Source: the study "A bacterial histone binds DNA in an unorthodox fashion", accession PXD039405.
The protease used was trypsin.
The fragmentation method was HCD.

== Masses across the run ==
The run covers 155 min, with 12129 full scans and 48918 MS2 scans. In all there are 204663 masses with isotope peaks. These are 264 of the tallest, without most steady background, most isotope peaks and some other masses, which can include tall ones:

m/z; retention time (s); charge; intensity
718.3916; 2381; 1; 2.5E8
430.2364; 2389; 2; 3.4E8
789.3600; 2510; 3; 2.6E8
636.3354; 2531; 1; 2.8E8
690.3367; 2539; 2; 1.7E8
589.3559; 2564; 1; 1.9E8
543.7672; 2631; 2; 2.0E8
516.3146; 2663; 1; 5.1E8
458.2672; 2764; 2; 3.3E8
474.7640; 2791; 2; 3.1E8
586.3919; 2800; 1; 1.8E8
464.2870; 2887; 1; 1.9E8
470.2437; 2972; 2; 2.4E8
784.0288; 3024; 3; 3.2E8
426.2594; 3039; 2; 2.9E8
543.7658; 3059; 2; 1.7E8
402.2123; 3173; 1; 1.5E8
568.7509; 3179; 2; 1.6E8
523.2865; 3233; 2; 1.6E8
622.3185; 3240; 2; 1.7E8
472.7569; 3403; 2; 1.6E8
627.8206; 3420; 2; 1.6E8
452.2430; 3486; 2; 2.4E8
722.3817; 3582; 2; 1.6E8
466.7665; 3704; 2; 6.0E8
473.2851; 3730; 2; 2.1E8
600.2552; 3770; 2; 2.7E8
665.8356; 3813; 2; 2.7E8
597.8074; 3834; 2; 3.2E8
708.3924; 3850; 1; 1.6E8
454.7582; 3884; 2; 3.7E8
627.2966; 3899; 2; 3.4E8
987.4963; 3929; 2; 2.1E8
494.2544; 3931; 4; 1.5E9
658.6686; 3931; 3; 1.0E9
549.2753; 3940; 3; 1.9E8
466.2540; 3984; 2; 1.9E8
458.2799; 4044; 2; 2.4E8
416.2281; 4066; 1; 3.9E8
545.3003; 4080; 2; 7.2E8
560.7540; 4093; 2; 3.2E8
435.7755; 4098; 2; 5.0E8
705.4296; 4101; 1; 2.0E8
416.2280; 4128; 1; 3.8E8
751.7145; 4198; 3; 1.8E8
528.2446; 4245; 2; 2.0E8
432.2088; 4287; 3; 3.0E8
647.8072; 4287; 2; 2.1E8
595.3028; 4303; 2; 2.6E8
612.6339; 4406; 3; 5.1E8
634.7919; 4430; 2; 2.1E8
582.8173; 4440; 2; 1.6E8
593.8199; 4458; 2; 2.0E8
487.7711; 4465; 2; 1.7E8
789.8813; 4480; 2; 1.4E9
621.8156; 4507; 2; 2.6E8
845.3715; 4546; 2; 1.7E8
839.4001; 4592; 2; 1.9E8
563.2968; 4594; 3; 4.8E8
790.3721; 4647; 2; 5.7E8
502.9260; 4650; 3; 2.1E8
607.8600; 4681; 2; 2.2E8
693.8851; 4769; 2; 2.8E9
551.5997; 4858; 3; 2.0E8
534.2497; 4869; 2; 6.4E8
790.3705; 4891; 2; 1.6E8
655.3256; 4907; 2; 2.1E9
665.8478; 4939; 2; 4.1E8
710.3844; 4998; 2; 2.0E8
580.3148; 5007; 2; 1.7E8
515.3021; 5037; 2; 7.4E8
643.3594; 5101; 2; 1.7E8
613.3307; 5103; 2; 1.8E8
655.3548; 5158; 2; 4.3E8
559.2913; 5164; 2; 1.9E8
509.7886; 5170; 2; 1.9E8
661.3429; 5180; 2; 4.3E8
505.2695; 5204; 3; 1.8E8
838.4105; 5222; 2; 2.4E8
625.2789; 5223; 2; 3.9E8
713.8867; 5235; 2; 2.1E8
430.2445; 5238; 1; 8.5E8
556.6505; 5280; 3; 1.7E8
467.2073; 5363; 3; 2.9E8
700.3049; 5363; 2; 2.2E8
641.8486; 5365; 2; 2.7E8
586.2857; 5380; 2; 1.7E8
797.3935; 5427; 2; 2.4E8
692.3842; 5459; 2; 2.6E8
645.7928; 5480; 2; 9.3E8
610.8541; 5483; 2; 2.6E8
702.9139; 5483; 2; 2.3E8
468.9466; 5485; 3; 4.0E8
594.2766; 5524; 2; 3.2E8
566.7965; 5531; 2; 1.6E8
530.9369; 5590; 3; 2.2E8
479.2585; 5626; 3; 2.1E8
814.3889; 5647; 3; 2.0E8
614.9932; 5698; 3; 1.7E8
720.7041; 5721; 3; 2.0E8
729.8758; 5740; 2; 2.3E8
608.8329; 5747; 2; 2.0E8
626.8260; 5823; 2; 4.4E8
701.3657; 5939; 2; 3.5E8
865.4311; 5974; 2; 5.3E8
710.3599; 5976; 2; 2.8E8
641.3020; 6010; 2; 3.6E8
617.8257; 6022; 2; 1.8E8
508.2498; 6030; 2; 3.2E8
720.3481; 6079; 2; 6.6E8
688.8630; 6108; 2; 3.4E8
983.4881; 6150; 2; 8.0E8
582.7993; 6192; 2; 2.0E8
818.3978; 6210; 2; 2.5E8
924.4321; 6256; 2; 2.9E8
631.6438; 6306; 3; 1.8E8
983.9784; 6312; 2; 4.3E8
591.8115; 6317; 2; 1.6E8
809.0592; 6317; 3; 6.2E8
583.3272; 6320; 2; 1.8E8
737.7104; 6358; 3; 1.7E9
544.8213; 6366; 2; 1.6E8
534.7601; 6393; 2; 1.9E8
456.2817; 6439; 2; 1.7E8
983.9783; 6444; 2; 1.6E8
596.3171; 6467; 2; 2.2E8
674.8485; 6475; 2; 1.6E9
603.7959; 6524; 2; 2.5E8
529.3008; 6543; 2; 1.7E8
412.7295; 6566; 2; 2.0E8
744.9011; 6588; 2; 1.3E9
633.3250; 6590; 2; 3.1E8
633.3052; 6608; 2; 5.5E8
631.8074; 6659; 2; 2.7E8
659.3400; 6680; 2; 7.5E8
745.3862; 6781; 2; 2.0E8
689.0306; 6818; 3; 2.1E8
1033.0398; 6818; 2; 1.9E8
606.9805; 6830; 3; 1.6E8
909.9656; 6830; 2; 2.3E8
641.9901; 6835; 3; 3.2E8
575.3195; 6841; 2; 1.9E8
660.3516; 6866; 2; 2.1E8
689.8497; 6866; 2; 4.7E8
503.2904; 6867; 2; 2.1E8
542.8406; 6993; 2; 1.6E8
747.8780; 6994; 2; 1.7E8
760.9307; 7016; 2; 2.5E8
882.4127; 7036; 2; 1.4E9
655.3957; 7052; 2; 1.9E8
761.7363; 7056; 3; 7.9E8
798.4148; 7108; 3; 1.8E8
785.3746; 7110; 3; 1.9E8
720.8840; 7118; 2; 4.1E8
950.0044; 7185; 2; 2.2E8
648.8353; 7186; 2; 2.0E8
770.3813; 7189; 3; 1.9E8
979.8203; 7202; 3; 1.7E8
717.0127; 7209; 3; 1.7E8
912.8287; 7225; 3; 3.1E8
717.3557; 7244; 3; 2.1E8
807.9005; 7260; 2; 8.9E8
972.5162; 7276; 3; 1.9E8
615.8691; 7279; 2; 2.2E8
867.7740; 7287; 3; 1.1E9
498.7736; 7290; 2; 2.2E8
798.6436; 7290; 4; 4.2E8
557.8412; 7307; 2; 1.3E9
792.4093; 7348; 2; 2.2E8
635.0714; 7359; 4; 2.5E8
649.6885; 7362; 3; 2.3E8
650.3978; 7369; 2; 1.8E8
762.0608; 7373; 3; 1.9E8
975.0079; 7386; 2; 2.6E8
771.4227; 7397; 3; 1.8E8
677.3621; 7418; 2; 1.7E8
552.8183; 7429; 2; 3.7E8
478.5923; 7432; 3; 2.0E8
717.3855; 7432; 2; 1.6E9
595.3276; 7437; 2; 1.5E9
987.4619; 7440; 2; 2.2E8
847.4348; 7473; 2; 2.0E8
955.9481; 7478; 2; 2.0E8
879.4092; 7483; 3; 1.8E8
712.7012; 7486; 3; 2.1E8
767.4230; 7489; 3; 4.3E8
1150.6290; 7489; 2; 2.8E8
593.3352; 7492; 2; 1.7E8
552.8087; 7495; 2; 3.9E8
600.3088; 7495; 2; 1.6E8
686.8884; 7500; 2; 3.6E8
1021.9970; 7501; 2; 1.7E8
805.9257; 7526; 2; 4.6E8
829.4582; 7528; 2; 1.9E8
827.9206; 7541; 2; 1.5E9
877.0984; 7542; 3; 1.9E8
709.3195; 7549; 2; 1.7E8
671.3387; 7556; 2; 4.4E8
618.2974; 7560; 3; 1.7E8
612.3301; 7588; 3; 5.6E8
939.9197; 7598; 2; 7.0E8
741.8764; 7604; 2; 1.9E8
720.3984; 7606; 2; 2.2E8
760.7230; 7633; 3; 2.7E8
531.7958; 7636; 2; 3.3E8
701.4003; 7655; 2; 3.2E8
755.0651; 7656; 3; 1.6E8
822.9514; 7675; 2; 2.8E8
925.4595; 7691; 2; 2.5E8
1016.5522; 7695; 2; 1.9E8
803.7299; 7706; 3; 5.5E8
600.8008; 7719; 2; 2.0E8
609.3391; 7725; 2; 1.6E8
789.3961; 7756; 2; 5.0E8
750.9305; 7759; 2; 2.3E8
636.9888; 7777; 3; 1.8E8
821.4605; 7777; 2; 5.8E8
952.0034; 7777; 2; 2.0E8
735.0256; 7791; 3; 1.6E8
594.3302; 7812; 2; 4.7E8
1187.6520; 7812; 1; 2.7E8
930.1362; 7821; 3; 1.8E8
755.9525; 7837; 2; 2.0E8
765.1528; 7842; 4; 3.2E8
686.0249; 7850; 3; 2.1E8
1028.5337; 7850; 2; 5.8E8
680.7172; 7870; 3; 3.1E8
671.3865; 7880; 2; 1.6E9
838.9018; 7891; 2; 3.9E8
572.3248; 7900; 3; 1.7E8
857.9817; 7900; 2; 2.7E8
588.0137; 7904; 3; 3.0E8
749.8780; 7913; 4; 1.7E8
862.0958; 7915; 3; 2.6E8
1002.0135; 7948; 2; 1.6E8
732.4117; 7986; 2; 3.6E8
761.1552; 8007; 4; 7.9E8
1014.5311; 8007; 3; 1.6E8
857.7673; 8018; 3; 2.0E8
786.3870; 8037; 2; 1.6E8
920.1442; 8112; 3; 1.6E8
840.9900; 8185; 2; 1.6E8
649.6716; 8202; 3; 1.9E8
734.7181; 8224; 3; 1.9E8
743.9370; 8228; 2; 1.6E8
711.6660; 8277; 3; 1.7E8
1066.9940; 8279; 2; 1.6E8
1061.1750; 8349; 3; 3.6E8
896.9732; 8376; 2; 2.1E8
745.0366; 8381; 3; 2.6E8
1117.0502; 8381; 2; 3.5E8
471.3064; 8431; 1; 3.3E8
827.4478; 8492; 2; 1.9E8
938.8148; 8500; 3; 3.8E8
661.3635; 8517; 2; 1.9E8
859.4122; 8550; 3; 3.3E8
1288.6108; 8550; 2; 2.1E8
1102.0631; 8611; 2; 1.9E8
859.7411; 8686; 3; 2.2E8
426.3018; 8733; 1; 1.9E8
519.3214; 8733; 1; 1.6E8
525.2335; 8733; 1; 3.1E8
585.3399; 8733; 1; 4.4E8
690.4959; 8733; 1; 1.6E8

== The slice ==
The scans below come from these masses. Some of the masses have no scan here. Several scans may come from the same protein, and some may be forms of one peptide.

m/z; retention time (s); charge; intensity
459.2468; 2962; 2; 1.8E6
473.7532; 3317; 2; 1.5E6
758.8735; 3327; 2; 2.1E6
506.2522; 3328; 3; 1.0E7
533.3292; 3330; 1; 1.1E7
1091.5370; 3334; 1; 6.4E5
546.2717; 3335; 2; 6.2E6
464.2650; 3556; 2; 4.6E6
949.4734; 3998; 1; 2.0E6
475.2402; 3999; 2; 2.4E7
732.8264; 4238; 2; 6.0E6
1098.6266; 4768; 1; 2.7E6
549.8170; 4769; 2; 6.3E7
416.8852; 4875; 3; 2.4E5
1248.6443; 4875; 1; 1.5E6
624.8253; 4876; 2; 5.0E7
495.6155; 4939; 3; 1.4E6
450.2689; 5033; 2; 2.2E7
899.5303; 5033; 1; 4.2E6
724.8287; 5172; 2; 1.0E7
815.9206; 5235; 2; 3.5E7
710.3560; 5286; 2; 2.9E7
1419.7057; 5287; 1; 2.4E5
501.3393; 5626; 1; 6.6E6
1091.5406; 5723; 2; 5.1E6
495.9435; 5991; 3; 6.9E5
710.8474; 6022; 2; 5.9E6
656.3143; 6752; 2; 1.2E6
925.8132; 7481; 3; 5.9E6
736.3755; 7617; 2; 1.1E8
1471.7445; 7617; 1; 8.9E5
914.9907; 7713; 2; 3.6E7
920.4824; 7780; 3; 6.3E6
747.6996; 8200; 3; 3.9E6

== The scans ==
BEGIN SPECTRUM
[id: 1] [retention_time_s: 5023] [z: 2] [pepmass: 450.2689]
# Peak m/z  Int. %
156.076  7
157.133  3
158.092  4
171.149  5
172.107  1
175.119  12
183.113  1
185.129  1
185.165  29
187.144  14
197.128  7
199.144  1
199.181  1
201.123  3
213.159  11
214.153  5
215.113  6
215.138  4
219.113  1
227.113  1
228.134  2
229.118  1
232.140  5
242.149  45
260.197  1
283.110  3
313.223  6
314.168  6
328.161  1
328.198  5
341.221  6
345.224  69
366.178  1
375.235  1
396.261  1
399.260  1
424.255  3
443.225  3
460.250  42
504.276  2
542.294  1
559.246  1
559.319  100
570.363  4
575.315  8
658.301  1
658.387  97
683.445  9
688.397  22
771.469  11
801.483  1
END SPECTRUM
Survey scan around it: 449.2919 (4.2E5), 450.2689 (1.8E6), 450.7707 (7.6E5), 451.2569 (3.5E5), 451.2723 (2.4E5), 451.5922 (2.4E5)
Best match: GAIVVDLGR (0.99)
From: Transcription termination/antitermination protein NusA (nusA, Q6MMS7)
Fragment annotation: y1+ (175.12) | y2+ (232.14) | y3+ (345.22) | y4+ (460.25) | y5+ (559.32) | y6+ (658.39) | y7+ (771.47) | b3+ (242.15) | b4+ (341.22) | y1-NH3+ (158.09) | y2-NH3+ (215.11) | y3-NH3+ (328.20) | y4-NH3+ (443.23) | y5-NH3+ (542.29) | a3+ (214.15) | a4+ (313.22) | int. AI-CO (157.13) | int. VV-CO (171.15) | int. AI (185.13) | int. IV-CO (185.17) | int. VV (199.14) | int. DL-CO (201.12) | int. IV (213.16) | int. DL (229.12) | int. VVD (314.17)

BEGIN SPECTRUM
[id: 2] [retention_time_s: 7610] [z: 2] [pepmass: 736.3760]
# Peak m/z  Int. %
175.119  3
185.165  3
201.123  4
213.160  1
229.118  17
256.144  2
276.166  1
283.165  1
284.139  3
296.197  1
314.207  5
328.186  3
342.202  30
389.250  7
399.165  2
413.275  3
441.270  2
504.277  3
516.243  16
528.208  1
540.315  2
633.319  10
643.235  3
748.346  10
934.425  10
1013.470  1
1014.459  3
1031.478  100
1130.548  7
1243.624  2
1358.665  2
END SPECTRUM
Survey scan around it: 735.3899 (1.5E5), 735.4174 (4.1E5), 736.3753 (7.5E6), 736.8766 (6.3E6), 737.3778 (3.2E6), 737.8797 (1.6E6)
Best match: IDIVPWDEDITR (0.99)
From: Transcription termination/antitermination protein NusA (nusA, Q6MMS7)
Fragment annotation: y1+ (175.12) | y2+ (276.17) | y3+ (389.25) | y4+ (504.28) | y5+ (633.32) | y6+ (748.35) | y7+ (934.43) | y8+ (1031.48) | y8++ (516.24) | y9+ (1130.55) | y10+ (1243.62) | y11+ (1358.67) | b2+ (229.12) | b3+ (342.20) | b4+ (441.27) | y8-H2O+ (1013.47) | y8-NH3+ (1014.46) | a2+ (201.12) | a3+ (314.21) | a4+ (413.28) | int. IV-CO (185.17) | int. IV (213.16) | int. PW-CO (256.14) | int. PW (284.14) | int. DIV (328.19) | int. PWD (399.17) | int. PWDE (528.21) | int. PWDED (643.24)

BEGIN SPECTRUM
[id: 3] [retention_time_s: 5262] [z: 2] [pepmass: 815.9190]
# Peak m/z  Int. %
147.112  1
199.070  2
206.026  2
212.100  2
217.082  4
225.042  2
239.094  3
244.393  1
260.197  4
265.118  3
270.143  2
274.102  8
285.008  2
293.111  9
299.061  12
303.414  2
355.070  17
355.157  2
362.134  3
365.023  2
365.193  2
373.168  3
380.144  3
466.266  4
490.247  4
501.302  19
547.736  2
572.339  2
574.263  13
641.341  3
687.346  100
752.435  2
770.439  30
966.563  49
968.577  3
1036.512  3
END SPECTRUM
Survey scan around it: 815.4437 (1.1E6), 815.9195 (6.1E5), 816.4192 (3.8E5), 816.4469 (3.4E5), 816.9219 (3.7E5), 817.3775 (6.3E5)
Best match: YESEGVPVPTAPSVAK (0.90)
From: Transcription termination/antitermination protein NusA (nusA, Q6MMS7)
Fragment annotation: y1+ (147.11) | y5+ (501.30) | y6+ (572.34) | y8+ (770.44) | y10+ (966.56) | b2+ (293.11) | b3+ (380.14) | y8-H2O+ (752.44) | b3-H2O+ (362.13) | a2+ (265.12) | int. PTA (270.14) | int. SEG (274.10) | int. SEGV (373.17) | int. PVPTA (466.27)

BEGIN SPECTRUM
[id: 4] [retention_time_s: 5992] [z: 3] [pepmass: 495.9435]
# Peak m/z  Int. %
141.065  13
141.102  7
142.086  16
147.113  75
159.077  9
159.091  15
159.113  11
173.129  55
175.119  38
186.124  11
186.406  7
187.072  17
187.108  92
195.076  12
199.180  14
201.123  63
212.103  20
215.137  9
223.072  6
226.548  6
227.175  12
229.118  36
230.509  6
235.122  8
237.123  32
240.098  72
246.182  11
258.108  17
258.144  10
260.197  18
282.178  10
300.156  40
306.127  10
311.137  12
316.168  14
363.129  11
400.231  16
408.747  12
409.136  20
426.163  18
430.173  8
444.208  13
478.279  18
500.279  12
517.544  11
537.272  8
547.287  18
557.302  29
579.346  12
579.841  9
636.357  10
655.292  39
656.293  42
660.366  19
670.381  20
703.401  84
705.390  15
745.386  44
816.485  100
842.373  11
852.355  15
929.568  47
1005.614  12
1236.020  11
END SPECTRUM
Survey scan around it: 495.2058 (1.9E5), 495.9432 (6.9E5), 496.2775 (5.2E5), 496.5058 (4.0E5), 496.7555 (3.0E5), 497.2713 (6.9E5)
Best match: EQADLLLK[+58.0055]QELK (0.70) or anything else (0.30)
From: Transcription termination/antitermination protein NusA (nusA, Q6MMS7), if the peptide is right
Fragment annotation: y1+ (147.11) | y2+ (260.20) | y5+ (703.40) | y6+ (816.49) | y6++ (408.75) | y7+ (929.57) | y9++ (579.35) | b2+ (258.11) | y4-NH3+ (500.28) | y6-NH3++ (400.23) | y11-NH3++ (670.38) | b2-H2O+ (240.10) | b3-H2O+ (311.14) | b4-H2O+ (426.16) | int. ADL (300.16) | int. K[+58.0055]QE (444.21)

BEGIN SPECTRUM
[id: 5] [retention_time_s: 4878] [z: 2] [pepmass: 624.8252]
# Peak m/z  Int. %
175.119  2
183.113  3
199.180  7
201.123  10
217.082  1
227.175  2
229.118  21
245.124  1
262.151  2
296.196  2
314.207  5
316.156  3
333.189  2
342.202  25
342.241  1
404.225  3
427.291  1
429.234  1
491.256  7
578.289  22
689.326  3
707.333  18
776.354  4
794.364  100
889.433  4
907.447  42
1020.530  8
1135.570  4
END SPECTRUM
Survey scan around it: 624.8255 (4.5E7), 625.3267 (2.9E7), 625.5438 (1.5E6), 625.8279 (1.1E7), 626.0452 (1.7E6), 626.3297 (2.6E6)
Best match: LDIISESSAASR (0.99)
From: Transcription termination/antitermination protein NusA (nusA, Q6MMS7)
Fragment annotation: y1+ (175.12) | y2+ (262.15) | y3+ (333.19) | y4+ (404.23) | y5+ (491.26) | y6+ (578.29) | y7+ (707.33) | y8+ (794.36) | y9+ (907.45) | y10+ (1020.53) | b2+ (229.12) | b3+ (342.20) | y2-NH3+ (245.12) | y7-H2O+ (689.33) | y8-H2O+ (776.35) | y9-H2O+ (889.43) | a2+ (201.12) | a3+ (314.21) | int. II-CO (199.18) | int. SE (217.08) | int. II (227.18) | int. DIIS (429.23)

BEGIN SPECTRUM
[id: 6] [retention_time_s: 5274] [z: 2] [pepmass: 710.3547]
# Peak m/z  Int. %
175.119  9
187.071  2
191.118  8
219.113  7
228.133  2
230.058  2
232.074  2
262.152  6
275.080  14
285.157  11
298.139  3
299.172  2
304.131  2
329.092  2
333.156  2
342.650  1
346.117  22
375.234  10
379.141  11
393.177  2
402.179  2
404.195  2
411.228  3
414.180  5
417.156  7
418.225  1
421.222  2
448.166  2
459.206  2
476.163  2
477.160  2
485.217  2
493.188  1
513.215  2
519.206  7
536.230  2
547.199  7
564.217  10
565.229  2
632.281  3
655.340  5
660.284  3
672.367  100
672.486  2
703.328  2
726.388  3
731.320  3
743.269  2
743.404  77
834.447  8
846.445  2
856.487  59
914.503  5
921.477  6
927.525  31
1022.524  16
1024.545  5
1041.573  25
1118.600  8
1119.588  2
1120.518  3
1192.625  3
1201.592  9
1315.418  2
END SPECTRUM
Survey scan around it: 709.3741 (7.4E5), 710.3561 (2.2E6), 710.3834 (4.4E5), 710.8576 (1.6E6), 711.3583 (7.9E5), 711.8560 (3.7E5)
Best match: FAC[+57.0215]NALAPAEISR (0.99)
From: Transcription termination/antitermination protein NusA (nusA, Q6MMS7)
Fragment annotation: y1+ (175.12) | y2+ (262.15) | y3+ (375.23) | y6+ (672.37) | y7+ (743.40) | y8+ (856.49) | y9+ (927.53) | y10+ (1041.57) | y11+ (1201.59) | b2+ (219.11) | b3+ (379.14) | b4+ (493.19) | b5+ (564.22) | y6-NH3+ (655.34) | y7-NH3+ (726.39) | y10-NH3+ (1024.55) | b4-NH3+ (476.16) | b5-NH3+ (547.20) | b6-NH3+ (660.28) | b7-NH3+ (731.32) | a2+ (191.12) | a5+ (536.23) | int. AC[+57.0215] (232.07) | int. C[+57.0215]N (275.08) | int. PAE (298.14) | int. NAL (299.17) | int. AC[+57.0215]N (346.12) | int. AC[+57.0215]NA (417.16)
Probably mixed in: INGITSPNAYTLR (2+, m/z 710.38): b2+ (228.13) | b3+ (285.16) | y7+ (834.45) | y8+ (921.48) | y9+ (1022.52) | y11+ (1192.63)

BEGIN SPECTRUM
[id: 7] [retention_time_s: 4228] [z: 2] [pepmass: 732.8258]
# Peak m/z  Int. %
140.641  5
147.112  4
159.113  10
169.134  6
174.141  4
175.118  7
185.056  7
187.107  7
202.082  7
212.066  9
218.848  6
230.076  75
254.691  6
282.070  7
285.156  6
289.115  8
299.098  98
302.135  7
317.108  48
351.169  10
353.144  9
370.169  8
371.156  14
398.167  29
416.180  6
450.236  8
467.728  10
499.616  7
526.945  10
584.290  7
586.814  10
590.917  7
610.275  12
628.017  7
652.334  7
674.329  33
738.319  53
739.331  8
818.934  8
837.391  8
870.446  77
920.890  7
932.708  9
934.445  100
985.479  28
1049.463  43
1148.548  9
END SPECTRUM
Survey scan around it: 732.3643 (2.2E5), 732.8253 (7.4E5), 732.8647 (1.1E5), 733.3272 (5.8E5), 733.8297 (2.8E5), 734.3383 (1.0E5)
Best match: DNSVDPVGAC[+57.0215]VGM[+15.9949]K (0.99)
From: Transcription termination/antitermination protein NusA (nusA, Q6MMS7)
Fragment annotation: y1+ (147.11) | y3+ (351.17) | y4+ (450.24) | y5+ (610.28) | y7+ (738.32) | y8+ (837.39) | y9+ (934.45) | y9++ (467.73) | y10+ (1049.46) | y11+ (1148.55) | b2+ (230.08) | b3+ (317.11) | b4+ (416.18) | y7-CH4SO+ (674.33) | y9-CH4SO+ (870.45) | y10-CH4SO+ (985.48) | b2-H2O+ (212.07) | b3-H2O+ (299.10) | b4-H2O+ (398.17) | a2+ (202.08) | a3+ (289.12) | int. SV-CO (159.11) | int. SV (187.11) | int. SVD (302.14)

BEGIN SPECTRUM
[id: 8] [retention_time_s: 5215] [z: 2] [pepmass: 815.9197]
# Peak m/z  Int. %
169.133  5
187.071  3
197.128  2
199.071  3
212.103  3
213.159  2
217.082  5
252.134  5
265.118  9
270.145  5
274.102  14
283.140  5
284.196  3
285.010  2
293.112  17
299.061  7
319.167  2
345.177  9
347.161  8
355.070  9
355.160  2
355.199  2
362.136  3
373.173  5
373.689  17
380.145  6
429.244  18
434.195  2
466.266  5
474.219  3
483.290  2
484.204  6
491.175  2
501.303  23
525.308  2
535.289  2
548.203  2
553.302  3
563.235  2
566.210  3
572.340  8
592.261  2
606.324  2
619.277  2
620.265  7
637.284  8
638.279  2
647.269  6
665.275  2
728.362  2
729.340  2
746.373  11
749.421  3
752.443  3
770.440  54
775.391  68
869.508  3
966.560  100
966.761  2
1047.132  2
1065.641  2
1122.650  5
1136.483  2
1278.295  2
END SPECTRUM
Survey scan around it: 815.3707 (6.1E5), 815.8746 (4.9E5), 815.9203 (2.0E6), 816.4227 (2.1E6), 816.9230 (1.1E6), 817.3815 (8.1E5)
Same precursor as scan 3. The peaks in common include that scan's b2+, b3+, y5+, y6+, y8+ and y10+.
Best match: YESEGVPVPTAPSVAK (0.99)
From: Transcription termination/antitermination protein NusA (nusA, Q6MMS7)
Fragment annotation: y5+ (501.30) | y6+ (572.34) | y8+ (770.44) | y9+ (869.51) | y10+ (966.56) | y12+ (1122.65) | b2+ (293.11) | b3+ (380.15) | b5+ (566.21) | b6+ (665.28) | y5-H2O+ (483.29) | b3-H2O+ (362.14) | b4-H2O+ (491.18) | b5-H2O+ (548.20) | b6-H2O+ (647.27) | a2+ (265.12) | a6+ (637.28) | int. VP-CO (169.13) | int. EG (187.07) | int. VP (197.13) | int. ES-H2O (199.07) | int. ES (217.08) | int. PTA-H2O (252.13) | int. PTA (270.15) | int. SEG (274.10) | int. APSV (355.20) | int. SEGV (373.17) | int. PVPTA (466.27) | int. PTAPSV (553.30)

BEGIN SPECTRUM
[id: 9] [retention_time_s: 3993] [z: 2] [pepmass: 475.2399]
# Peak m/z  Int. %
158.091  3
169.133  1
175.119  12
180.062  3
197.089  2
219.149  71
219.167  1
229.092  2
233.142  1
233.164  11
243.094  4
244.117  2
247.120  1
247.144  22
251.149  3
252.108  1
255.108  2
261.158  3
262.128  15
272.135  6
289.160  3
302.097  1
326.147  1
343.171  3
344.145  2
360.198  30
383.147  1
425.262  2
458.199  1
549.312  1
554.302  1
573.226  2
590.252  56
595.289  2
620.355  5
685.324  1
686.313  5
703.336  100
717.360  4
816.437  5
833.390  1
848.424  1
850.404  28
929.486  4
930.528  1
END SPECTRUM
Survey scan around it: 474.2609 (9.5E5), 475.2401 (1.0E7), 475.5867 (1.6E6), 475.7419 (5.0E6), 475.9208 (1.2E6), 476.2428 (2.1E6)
Best match: VFLDDANR (0.99)
From: Transcription termination/antitermination protein NusA (nusA, Q6MMS7)
Fragment annotation: y1+ (175.12) | y2+ (289.16) | y3+ (360.20) | y5+ (590.25) | y6+ (703.34) | y7+ (850.40) | b2+ (247.14) | y1-NH3+ (158.09) | y2-NH3+ (272.14) | y3-NH3+ (343.17) | y4-NH3+ (458.20) | y5-NH3+ (573.23) | y6-H2O+ (685.32) | y6-NH3+ (686.31) | a2+ (219.15) | int. FL-CO (233.16) | int. FL (261.16) | int. DDA (302.10) | int. LDD (344.15)

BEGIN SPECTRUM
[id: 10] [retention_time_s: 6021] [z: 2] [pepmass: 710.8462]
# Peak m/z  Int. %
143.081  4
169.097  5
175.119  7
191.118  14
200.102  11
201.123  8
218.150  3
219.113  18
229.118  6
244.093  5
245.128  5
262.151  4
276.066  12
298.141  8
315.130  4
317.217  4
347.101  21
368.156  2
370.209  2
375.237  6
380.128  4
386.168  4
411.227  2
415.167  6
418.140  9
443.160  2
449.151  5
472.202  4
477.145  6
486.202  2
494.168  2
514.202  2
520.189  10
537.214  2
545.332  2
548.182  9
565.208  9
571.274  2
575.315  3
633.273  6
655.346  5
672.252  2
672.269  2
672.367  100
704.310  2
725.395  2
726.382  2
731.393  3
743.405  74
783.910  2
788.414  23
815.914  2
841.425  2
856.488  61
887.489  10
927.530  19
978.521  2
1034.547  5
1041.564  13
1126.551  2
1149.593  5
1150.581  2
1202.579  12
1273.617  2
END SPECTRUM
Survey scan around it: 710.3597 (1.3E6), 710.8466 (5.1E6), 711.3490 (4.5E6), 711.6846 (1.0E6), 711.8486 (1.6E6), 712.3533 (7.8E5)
Against scan 6, the neutral mass is about 0.98 Da heavier. The peaks in common include that scan's b2+, y1+, y2+, y3+, y6+, y7+, y8+ and y9+. Moved by the same mass: that scan's b4+ to 494.17, b5+ to 565.21, y11+ to 1202.58.
Best match: FAC[+57.0215]N[+0.9840]ALAPAEISR (0.95)
From: Transcription termination/antitermination protein NusA (nusA, Q6MMS7)
Fragment annotation: y1+ (175.12) | y2+ (262.15) | y3+ (375.24) | y5+ (575.32) | y6+ (672.37) | y7+ (743.41) | y8+ (856.49) | y9+ (927.53) | y11+ (1202.58) | y12+ (1273.62) | b2+ (219.11) | b4+ (494.17) | b5+ (565.21) | y2-NH3+ (245.13) | y6-NH3+ (655.35) | y7-H2O+ (725.40) | y7-NH3+ (726.38) | b4-NH3+ (477.15) | b5-NH3+ (548.18) | a2+ (191.12) | a5+ (537.21) | int. AP (169.10) | int. IS (201.12) | int. C[+57.0215]N[+0.9840] (276.07) | int. PAE (298.14) | int. AC[+57.0215]N[+0.9840] (347.10) | int. PAEI (411.23) | int. AC[+57.0215]N[+0.9840]A (418.14)

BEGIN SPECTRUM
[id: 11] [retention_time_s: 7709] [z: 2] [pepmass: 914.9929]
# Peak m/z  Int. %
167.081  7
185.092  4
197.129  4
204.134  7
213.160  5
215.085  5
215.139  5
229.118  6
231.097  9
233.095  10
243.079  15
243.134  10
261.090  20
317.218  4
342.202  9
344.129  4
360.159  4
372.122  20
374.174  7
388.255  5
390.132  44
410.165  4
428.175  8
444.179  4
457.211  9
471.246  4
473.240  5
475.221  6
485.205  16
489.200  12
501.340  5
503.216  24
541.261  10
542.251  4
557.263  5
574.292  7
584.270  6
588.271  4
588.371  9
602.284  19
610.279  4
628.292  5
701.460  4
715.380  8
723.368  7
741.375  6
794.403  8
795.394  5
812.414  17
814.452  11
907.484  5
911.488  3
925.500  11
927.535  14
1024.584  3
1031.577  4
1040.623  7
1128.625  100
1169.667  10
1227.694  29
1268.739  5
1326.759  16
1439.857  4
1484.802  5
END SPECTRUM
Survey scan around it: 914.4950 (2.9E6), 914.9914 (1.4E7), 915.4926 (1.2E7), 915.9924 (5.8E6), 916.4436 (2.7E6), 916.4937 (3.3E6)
Best match: EMEIVVPDSQLSLAIGK (0.99)
From: Transcription termination/antitermination protein NusA (nusA, Q6MMS7)
Fragment annotation: y2+ (204.13) | y3+ (317.22) | y4+ (388.26) | y5+ (501.34) | y6+ (588.37) | y7+ (701.46) | y10+ (1031.58) | y11+ (1128.63) | y12+ (1227.69) | y13+ (1326.76) | y14+ (1439.86) | b2+ (261.09) | b3+ (390.13) | b4+ (503.22) | b5+ (602.28) | b2-H2O+ (243.08) | b3-H2O+ (372.12) | b4-H2O+ (485.21) | b5-H2O+ (584.27) | a2+ (233.10) | a4+ (475.22) | a5+ (574.29) | int. VP (197.13) | int. IV (213.16) | int. EI-CO (215.14) | int. EI (243.13) | int. EIV (342.20) | int. MEI (374.17) | int. PDSQ (428.18) | int. MEIV (473.24) | int. PDSQL (541.26) | int. PDSQLS (628.29)

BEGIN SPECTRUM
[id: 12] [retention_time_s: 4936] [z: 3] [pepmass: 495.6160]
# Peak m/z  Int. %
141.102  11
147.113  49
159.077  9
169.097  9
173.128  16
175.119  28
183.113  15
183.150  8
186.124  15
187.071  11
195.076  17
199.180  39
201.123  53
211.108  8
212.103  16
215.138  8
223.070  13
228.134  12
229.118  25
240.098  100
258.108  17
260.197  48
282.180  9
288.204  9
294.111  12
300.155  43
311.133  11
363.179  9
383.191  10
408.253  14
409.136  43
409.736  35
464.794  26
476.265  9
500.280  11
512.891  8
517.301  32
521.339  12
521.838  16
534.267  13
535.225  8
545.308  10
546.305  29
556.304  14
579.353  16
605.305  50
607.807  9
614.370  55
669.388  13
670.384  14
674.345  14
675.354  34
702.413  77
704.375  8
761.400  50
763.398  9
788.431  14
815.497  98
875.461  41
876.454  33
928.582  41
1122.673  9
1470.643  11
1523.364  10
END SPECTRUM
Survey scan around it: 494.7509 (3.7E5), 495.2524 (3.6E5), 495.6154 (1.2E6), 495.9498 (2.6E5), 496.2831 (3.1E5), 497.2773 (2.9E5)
Best match: EQADLLLK[+57.0215]QELK (0.75) or anything else (0.25)
From: Transcription termination/antitermination protein NusA (nusA, Q6MMS7), if the peptide is right
Fragment annotation: y1+ (147.11) | y2+ (260.20) | y4+ (517.30) | y5+ (702.41) | y6+ (815.50) | y6++ (408.25) | y7+ (928.58) | y7++ (464.79) | y8++ (521.34) | y10++ (614.37) | b2+ (258.11) | y11-H2O++ (669.39) | b2-H2O+ (240.10) | b3-H2O+ (311.13) | b8-NH3++ (476.27) | int. AD-CO (159.08) | int. AD (187.07) | int. DL-CO (201.12) | int. DL (229.12) | int. ADL (300.16)

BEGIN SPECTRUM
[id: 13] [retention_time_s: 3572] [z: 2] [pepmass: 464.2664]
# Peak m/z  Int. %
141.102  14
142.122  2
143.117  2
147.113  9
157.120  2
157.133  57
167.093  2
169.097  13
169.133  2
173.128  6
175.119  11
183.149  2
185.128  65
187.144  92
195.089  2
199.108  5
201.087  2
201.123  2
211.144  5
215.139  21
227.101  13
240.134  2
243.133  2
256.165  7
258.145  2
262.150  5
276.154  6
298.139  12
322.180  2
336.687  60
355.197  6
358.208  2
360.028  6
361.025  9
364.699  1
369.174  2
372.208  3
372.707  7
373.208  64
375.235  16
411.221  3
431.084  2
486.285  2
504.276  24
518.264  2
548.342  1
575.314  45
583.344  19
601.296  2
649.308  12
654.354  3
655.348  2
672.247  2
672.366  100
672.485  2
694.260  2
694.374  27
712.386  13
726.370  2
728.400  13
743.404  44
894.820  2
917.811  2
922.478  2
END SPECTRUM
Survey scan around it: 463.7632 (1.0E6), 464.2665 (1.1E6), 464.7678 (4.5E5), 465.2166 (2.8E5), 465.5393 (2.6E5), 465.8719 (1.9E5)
Against scan 6, this peptide measures about 492.18 Da lighter. The peaks in common include scan 6's y1+, y2+, y3+, y6+ and y7+.
Best match: ALAPAEISR (0.99)
From: Transcription termination/antitermination protein NusA (nusA, Q6MMS7)
Fragment annotation: y1+ (175.12) | y2+ (262.15) | y3+ (375.24) | y4+ (504.28) | y5+ (575.31) | y6+ (672.37) | y6++ (336.69) | y7+ (743.40) | y7++ (372.21) | b2+ (185.13) | b3+ (256.17) | y3-NH3+ (358.21) | y6-H2O+ (654.35) | y7-NH3+ (726.37) | a2+ (157.13) | int. AP-CO (141.10) | int. AP (169.10) | int. IS-CO (173.13) | int. AE (201.09) | int. IS (201.12) | int. EI-CO (215.14) | int. APA (240.13) | int. EI (243.13) | int. PAE (298.14) | int. APAE (369.17) | int. PAEI (411.22)

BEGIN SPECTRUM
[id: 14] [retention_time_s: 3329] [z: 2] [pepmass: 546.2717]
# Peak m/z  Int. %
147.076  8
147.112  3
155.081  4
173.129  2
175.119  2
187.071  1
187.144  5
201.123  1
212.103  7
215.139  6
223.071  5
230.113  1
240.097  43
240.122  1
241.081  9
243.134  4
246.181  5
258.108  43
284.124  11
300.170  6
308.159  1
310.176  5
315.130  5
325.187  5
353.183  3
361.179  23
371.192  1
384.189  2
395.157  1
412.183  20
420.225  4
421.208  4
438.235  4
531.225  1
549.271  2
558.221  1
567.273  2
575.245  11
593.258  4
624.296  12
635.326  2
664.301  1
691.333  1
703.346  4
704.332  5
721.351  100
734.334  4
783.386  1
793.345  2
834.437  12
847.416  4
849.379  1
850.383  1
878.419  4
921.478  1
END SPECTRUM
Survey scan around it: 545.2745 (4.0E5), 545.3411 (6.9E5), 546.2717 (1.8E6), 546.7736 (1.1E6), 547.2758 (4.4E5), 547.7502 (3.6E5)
Best match: EQIPGEQYK (0.99)
From: Transcription termination/antitermination protein NusA (nusA, Q6MMS7)
Fragment annotation: y1+ (147.11) | y2+ (310.18) | y3+ (438.24) | y4+ (567.27) | y5+ (624.30) | y6+ (721.35) | y6++ (361.18) | y7+ (834.44) | b2+ (258.11) | b3+ (371.19) | y3-H2O+ (420.23) | y3-NH3+ (421.21) | y4-H2O+ (549.27) | y6-H2O+ (703.35) | b2-H2O+ (240.10) | b2-NH3+ (241.08) | b3-H2O+ (353.18) | a2+ (230.11) | int. PG (155.08) | int. GE (187.07) | int. PGE (284.12) | int. GEQ (315.13) | int. PGEQ (412.18) | int. PGEQY (575.25)

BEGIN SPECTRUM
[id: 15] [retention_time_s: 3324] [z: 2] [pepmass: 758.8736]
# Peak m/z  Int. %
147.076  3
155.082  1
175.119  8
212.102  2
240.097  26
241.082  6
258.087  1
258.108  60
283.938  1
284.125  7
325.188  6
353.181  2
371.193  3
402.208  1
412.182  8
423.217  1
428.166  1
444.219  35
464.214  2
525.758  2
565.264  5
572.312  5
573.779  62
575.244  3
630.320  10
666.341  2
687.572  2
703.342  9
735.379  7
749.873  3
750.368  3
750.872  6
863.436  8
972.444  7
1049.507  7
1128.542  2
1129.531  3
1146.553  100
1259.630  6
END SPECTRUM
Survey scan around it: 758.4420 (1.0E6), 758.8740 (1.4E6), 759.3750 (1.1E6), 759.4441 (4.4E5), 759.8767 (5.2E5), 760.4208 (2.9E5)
Relative to scan 14, the neutral mass is about 425.20 Da heavier. Recurring here: scan 14's b2+ and b3+. Shifted by that mass: scan 14's y1+ to 572.31 (y5+ here), y2+ to 735.38 (y6+ here), y3+ to 863.44 (y7+ here), y5+ to 1049.51 (y9+ here), y6+ to 1146.55 (y10+ here).
Best match: EQIPGEQYKPGDR (0.99)
From: Transcription termination/antitermination protein NusA (nusA, Q6MMS7)
Fragment annotation: y1+ (175.12) | y4+ (444.22) | y5+ (572.31) | y6+ (735.38) | y7+ (863.44) | y9+ (1049.51) | y10+ (1146.55) | y10++ (573.78) | y11+ (1259.63) | y11++ (630.32) | b2+ (258.11) | b3+ (371.19) | y7-H2O++ (423.22) | y10-H2O+ (1128.54) | y10-NH3+ (1129.53) | y10-NH3++ (565.26) | b2-H2O+ (240.10) | b2-NH3+ (241.08) | b3-H2O+ (353.18) | prec-H2O++ (749.87) | int. PG (155.08) | int. PGE (284.13) | int. PGEQ (412.18) | int. PGEQY (575.24) | int. PGEQYK (703.34)

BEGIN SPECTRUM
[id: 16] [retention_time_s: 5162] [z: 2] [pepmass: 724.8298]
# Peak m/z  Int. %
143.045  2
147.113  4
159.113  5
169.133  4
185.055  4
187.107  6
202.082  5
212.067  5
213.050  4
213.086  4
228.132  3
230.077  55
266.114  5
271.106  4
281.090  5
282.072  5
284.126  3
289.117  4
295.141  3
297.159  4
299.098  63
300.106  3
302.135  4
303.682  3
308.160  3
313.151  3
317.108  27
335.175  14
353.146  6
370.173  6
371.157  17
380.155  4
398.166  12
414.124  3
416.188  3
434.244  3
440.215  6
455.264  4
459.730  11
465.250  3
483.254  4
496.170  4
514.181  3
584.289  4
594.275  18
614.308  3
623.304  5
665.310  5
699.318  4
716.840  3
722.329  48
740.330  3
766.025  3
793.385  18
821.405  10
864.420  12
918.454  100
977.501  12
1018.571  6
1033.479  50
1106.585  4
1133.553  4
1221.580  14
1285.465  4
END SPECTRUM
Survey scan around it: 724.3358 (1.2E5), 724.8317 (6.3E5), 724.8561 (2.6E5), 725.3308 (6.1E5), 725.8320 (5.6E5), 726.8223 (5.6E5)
Relative to scan 7, the neutral mass is about 15.99 Da lighter. The peaks in common include scan 7's b2+, b3+ and y1+. Shifted by that mass: that scan's y3+ to 335.18, y4+ to 434.24, y5+ to 594.28, y7+ to 722.33, y8+ to 821.41.
Best match: DNSVDPVGAC[+57.0215]VGMK (0.99)
From: Transcription termination/antitermination protein NusA (nusA, Q6MMS7)
Fragment annotation: y1+ (147.11) | y3+ (335.18) | y4+ (434.24) | y5+ (594.28) | y6+ (665.31) | y7+ (722.33) | y8+ (821.41) | y9+ (918.45) | y9++ (459.73) | y10+ (1033.48) | b2+ (230.08) | b3+ (317.11) | b2-H2O+ (212.07) | b2-NH3+ (213.05) | b3-H2O+ (299.10) | b4-H2O+ (398.17) | b5-NH3+ (514.18) | a2+ (202.08) | a3+ (289.12) | int. SV-CO (159.11) | int. SV (187.11) | int. DP (213.09) | int. VGA (228.13) | int. SVD-H2O (284.13) | int. SVD (302.14) | int. PVGAC[+57.0215]V (584.29)

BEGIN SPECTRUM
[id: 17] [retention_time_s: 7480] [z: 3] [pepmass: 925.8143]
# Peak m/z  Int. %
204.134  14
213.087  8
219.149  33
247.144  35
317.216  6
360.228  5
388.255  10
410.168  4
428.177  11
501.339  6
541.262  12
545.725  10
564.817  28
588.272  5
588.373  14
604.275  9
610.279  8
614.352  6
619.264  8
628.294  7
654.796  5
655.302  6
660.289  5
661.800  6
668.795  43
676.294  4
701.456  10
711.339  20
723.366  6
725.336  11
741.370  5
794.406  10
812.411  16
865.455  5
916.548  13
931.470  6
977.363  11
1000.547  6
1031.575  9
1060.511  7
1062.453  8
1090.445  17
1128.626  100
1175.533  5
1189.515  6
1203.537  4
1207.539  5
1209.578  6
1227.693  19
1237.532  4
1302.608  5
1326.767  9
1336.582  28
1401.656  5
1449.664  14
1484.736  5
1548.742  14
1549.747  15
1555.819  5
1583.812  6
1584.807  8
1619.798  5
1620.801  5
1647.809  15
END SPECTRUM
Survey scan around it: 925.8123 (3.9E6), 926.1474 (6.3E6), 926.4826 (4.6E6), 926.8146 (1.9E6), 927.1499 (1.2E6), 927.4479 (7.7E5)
Relative to scan 11, this peptide measures about 946.45 Da heavier. The peaks in common include scan 11's y4+, y5+, y6+, y7+, y10+, y11+, y12+ and y13+. Moved by the same mass: scan 11's b2+ to 1207.54 (b10+ here), b3+ to 1336.58 (b11+ here), b4+ to 1449.66 (b12+ here), b5+ to 1548.74 (b13+ here).
Best match: VFLDDANREM[+15.9949]EIVVPDSQLSLAIGK (0.99)
From: Transcription termination/antitermination protein NusA (nusA, Q6MMS7)
Fragment annotation: y2+ (204.13) | y3+ (317.22) | y4+ (388.26) | y5+ (501.34) | y6+ (588.37) | y7+ (701.46) | y9+ (916.55) | y10+ (1031.58) | y11+ (1128.63) | y11++ (564.82) | y12+ (1227.69) | y12++ (614.35) | y13+ (1326.77) | b2+ (247.14) | b3+ (360.23) | b8+ (931.47) | b9+ (1060.51) | b10+ (1207.54) | b10++ (604.28) | b11+ (1336.58) | b11++ (668.80) | b12+ (1449.66) | b12++ (725.34) | b13+ (1548.74) | b14+ (1647.81) | b11-NH3++ (660.29) | b13-CH4SO+ (1484.74) | b14-CH4SO+ (1583.81) | a2+ (219.15) | int. PD (213.09) | int. PDSQ (428.18) | int. PDSQL (541.26) | int. PDSQLS (628.29) | b13+ 13C (1549.75) | b14-CH4SO+ 13C (1584.81)

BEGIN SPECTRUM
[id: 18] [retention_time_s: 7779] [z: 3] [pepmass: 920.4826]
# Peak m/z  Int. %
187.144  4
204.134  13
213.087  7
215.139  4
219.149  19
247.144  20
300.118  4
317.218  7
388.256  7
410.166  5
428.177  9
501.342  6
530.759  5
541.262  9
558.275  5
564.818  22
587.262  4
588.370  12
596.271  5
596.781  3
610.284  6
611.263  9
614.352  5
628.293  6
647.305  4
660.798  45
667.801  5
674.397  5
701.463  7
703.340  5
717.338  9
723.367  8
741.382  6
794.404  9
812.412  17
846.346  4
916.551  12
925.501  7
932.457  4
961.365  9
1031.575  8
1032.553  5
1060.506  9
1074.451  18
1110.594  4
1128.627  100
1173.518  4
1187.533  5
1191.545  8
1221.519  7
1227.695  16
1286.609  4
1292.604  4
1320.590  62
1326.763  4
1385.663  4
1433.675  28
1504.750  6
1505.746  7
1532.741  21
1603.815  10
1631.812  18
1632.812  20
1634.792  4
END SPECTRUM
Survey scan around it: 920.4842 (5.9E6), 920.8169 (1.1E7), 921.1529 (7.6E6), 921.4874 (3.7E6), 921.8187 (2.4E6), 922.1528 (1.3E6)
Compared with scan 17, the neutral mass is about 16.00 Da lighter. Shared peaks include that scan's y7+, y9+, y10+, y11+, y11++, y12+, y12++ and y13+. Shifted by that mass, divided by the ion's charge: scan 17's b10+ to 1191.55, b10++ to 596.27, b11+ to 1320.59, b11++ to 660.80, b12+ to 1433.68.
Best match: VFLDDANREMEIVVPDSQLSLAIGK (0.99)
From: Transcription termination/antitermination protein NusA (nusA, Q6MMS7)
Fragment annotation: y2+ (204.13) | y3+ (317.22) | y4+ (388.26) | y5+ (501.34) | y6+ (588.37) | y7+ (701.46) | y9+ (916.55) | y10+ (1031.58) | y11+ (1128.63) | y11++ (564.82) | y12+ (1227.70) | y12++ (614.35) | y13+ (1326.76) | b2+ (247.14) | b9+ (1060.51) | b9++ (530.76) | b10+ (1191.55) | b10++ (596.27) | b11+ (1320.59) | b11++ (660.80) | b12+ (1433.68) | b12++ (717.34) | b13+ (1532.74) | b14+ (1631.81) | a2+ (219.15) | a13+ (1504.75) | a14+ (1603.82) | int. PD (213.09) | int. PDS (300.12) | int. PDSQ (428.18) | int. PDSQL (541.26) | int. PDSQLS (628.29) | a13+ 13C (1505.75) | b14+ 13C (1632.81)

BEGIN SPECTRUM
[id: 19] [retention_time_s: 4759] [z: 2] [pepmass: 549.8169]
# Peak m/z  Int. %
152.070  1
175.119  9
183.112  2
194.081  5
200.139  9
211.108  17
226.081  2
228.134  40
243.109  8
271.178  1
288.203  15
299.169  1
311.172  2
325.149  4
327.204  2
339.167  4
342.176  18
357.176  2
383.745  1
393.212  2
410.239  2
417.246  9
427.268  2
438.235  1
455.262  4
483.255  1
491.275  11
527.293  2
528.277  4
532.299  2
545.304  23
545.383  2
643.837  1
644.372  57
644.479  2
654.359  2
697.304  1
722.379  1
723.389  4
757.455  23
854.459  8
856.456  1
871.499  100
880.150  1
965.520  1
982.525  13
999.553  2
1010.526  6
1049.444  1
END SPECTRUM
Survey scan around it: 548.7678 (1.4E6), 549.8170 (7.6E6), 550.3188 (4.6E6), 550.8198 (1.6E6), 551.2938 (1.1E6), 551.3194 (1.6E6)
Best match: VQNIVQELR (0.99)
From: Transcription termination/antitermination protein NusA (nusA, Q6MMS7)
Fragment annotation: y1+ (175.12) | y2+ (288.20) | y3+ (417.25) | y4+ (545.30) | y5+ (644.37) | y6+ (757.46) | y7+ (871.50) | y8+ (999.55) | b2+ (228.13) | b3+ (342.18) | b4+ (455.26) | y2-NH3+ (271.18) | y4-H2O+ (527.29) | y4-NH3+ (528.28) | y8-NH3+ (982.53) | y8-H2O++ (491.28) | b2-NH3+ (211.11) | b3-NH3+ (325.15) | b4-NH3+ (438.24) | a2+ (200.14) | a4+ (427.27) | int. QN (243.11) | int. NIV (327.20) | int. VQE-H2O (339.17) | int. VQE (357.18)

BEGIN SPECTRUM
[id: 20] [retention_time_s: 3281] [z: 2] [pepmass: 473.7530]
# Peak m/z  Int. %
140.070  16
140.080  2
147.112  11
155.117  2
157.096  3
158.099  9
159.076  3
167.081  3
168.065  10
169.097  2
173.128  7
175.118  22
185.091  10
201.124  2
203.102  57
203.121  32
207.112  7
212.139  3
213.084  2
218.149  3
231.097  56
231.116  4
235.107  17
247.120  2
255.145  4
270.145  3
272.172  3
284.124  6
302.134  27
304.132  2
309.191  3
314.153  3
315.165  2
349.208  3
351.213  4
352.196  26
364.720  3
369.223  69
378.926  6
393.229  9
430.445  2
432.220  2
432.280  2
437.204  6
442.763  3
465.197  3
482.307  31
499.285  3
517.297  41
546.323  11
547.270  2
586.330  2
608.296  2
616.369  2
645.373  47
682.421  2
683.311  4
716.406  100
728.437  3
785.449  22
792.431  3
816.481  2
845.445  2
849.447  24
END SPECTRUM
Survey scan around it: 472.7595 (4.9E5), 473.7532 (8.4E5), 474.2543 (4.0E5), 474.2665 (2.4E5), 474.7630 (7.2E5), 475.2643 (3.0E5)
Best match: TEAYIPPR (0.99)
From: Transcription termination/antitermination protein NusA (nusA, Q6MMS7)
Fragment annotation: y1+ (175.12) | y2+ (272.17) | y3+ (369.22) | y4+ (482.31) | y5+ (645.37) | y6+ (716.41) | y7+ (845.45) | b2+ (231.10) | b3+ (302.13) | b4+ (465.20) | y2-NH3+ (255.15) | y3-H2O+ (351.21) | y3-NH3+ (352.20) | b2-H2O+ (213.08) | b3-H2O+ (284.12) | a2+ (203.10) | a4+ (437.20) | int. AY-CO (207.11) | int. AY (235.11)

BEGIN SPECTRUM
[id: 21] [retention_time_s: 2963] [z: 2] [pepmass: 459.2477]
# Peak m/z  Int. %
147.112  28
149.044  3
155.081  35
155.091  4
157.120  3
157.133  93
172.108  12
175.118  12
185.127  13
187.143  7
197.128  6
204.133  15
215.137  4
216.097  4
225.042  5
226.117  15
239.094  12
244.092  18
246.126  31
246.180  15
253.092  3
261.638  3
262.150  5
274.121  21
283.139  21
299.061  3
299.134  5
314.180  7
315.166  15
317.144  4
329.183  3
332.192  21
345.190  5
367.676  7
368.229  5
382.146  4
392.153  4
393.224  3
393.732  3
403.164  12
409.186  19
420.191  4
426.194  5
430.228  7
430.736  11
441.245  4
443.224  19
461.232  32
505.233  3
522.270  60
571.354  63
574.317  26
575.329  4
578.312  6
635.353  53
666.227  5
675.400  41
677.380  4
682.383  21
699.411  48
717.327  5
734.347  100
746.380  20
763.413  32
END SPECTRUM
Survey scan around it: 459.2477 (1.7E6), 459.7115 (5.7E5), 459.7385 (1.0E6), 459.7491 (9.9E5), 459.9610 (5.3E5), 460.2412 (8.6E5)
Best match: GPQIIM[+15.9949]SR (0.99)
From: Transcription termination/antitermination protein NusA (nusA, Q6MMS7)
Fragment annotation: y1+ (175.12) | y2+ (262.15) | y3+ (409.19) | y4+ (522.27) | y4++ (261.64) | y5+ (635.35) | y6+ (763.41) | y7++ (430.74) | b2+ (155.08) | b3+ (283.14) | y3-CH4SO+ (345.19) | y5-CH4SO+ (571.35) | y6-CH4SO+ (699.41) | y6-NH3+ (746.38)

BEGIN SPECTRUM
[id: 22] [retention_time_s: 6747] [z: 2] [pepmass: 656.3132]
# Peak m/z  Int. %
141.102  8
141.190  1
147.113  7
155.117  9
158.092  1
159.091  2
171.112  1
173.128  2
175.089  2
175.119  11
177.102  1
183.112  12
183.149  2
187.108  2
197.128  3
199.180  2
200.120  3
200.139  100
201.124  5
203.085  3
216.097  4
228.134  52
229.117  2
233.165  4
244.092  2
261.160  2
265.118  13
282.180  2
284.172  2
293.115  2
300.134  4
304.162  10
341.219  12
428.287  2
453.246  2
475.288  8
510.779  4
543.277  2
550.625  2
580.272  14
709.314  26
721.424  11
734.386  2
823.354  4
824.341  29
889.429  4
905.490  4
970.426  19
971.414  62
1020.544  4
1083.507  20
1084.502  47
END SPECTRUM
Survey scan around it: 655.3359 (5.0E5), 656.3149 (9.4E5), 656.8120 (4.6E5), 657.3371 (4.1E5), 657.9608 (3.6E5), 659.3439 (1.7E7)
Best match: NIIFN[+0.9840]EFEER (0.99)
From: Transcription termination/antitermination protein NusA (nusA, Q6MMS7)
Fragment annotation: y1+ (175.12) | y2+ (304.16) | y4+ (580.27) | y5+ (709.31) | y6+ (824.34) | y7+ (971.41) | y8+ (1084.50) | b2+ (228.13) | b3+ (341.22) | y1-NH3+ (158.09) | a2+ (200.14) | int. IF-CO (233.17) | int. IF (261.16)

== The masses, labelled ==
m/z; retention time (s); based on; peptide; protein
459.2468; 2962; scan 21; GPQIIM[+15.9949]SR; nusA
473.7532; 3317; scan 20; TEAYIPPR; nusA
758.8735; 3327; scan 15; EQIPGEQYKPGDR; nusA
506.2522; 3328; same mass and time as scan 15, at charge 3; EQIPGEQYKPGDR; nusA
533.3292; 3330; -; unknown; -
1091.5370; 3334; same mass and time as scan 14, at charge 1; EQIPGEQYK; nusA
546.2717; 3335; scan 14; EQIPGEQYK; nusA
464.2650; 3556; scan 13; ALAPAEISR; nusA
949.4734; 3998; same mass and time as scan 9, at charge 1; VFLDDANR; nusA
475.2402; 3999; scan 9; VFLDDANR; nusA
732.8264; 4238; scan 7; DNSVDPVGAC[+57.0215]VGM[+15.9949]K; nusA
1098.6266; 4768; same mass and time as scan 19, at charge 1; VQNIVQELR; nusA
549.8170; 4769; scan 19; VQNIVQELR; nusA
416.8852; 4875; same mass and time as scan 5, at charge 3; LDIISESSAASR; nusA
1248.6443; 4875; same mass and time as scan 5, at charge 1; LDIISESSAASR; nusA
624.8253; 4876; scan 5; LDIISESSAASR; nusA
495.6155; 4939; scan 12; EQADLLLK[+57.0215]QELK (uncertain); nusA, if the peptide is right
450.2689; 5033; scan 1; GAIVVDLGR; nusA
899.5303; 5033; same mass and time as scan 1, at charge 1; GAIVVDLGR; nusA
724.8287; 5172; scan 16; DNSVDPVGAC[+57.0215]VGMK; nusA
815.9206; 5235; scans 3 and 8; YESEGVPVPTAPSVAK; nusA
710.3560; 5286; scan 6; FAC[+57.0215]NALAPAEISR; nusA
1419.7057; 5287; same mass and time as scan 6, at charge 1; FAC[+57.0215]NALAPAEISR; nusA
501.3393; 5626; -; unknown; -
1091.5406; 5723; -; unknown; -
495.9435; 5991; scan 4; EQADLLLK[+58.0055]QELK (uncertain); nusA, if the peptide is right
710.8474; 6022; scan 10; FAC[+57.0215]N[+0.9840]ALAPAEISR; nusA
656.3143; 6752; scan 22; NIIFN[+0.9840]EFEER; nusA
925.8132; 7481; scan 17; VFLDDANREM[+15.9949]EIVVPDSQLSLAIGK; nusA
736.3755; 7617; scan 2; IDIVPWDEDITR; nusA
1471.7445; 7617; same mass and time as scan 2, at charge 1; IDIVPWDEDITR; nusA
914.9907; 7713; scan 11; EMEIVVPDSQLSLAIGK; nusA
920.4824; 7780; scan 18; VFLDDANREMEIVVPDSQLSLAIGK; nusA
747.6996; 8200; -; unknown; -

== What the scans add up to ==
- Scans 1, 2, 3, 5, 6, 7, 8, 9, 10, 11, 13, 14, 15, 16, 17, 18, 19, 20, 21 and 22: 16 peptides of Transcription termination/antitermination protein NusA (nusA, Q6MMS7). These scans cover residues 130-139, 154-183, 197-204, 247-260, 264-272, 276-325, 341-352 and 419-434 of its 462 residues. Scans 4 and 12 may belong here too.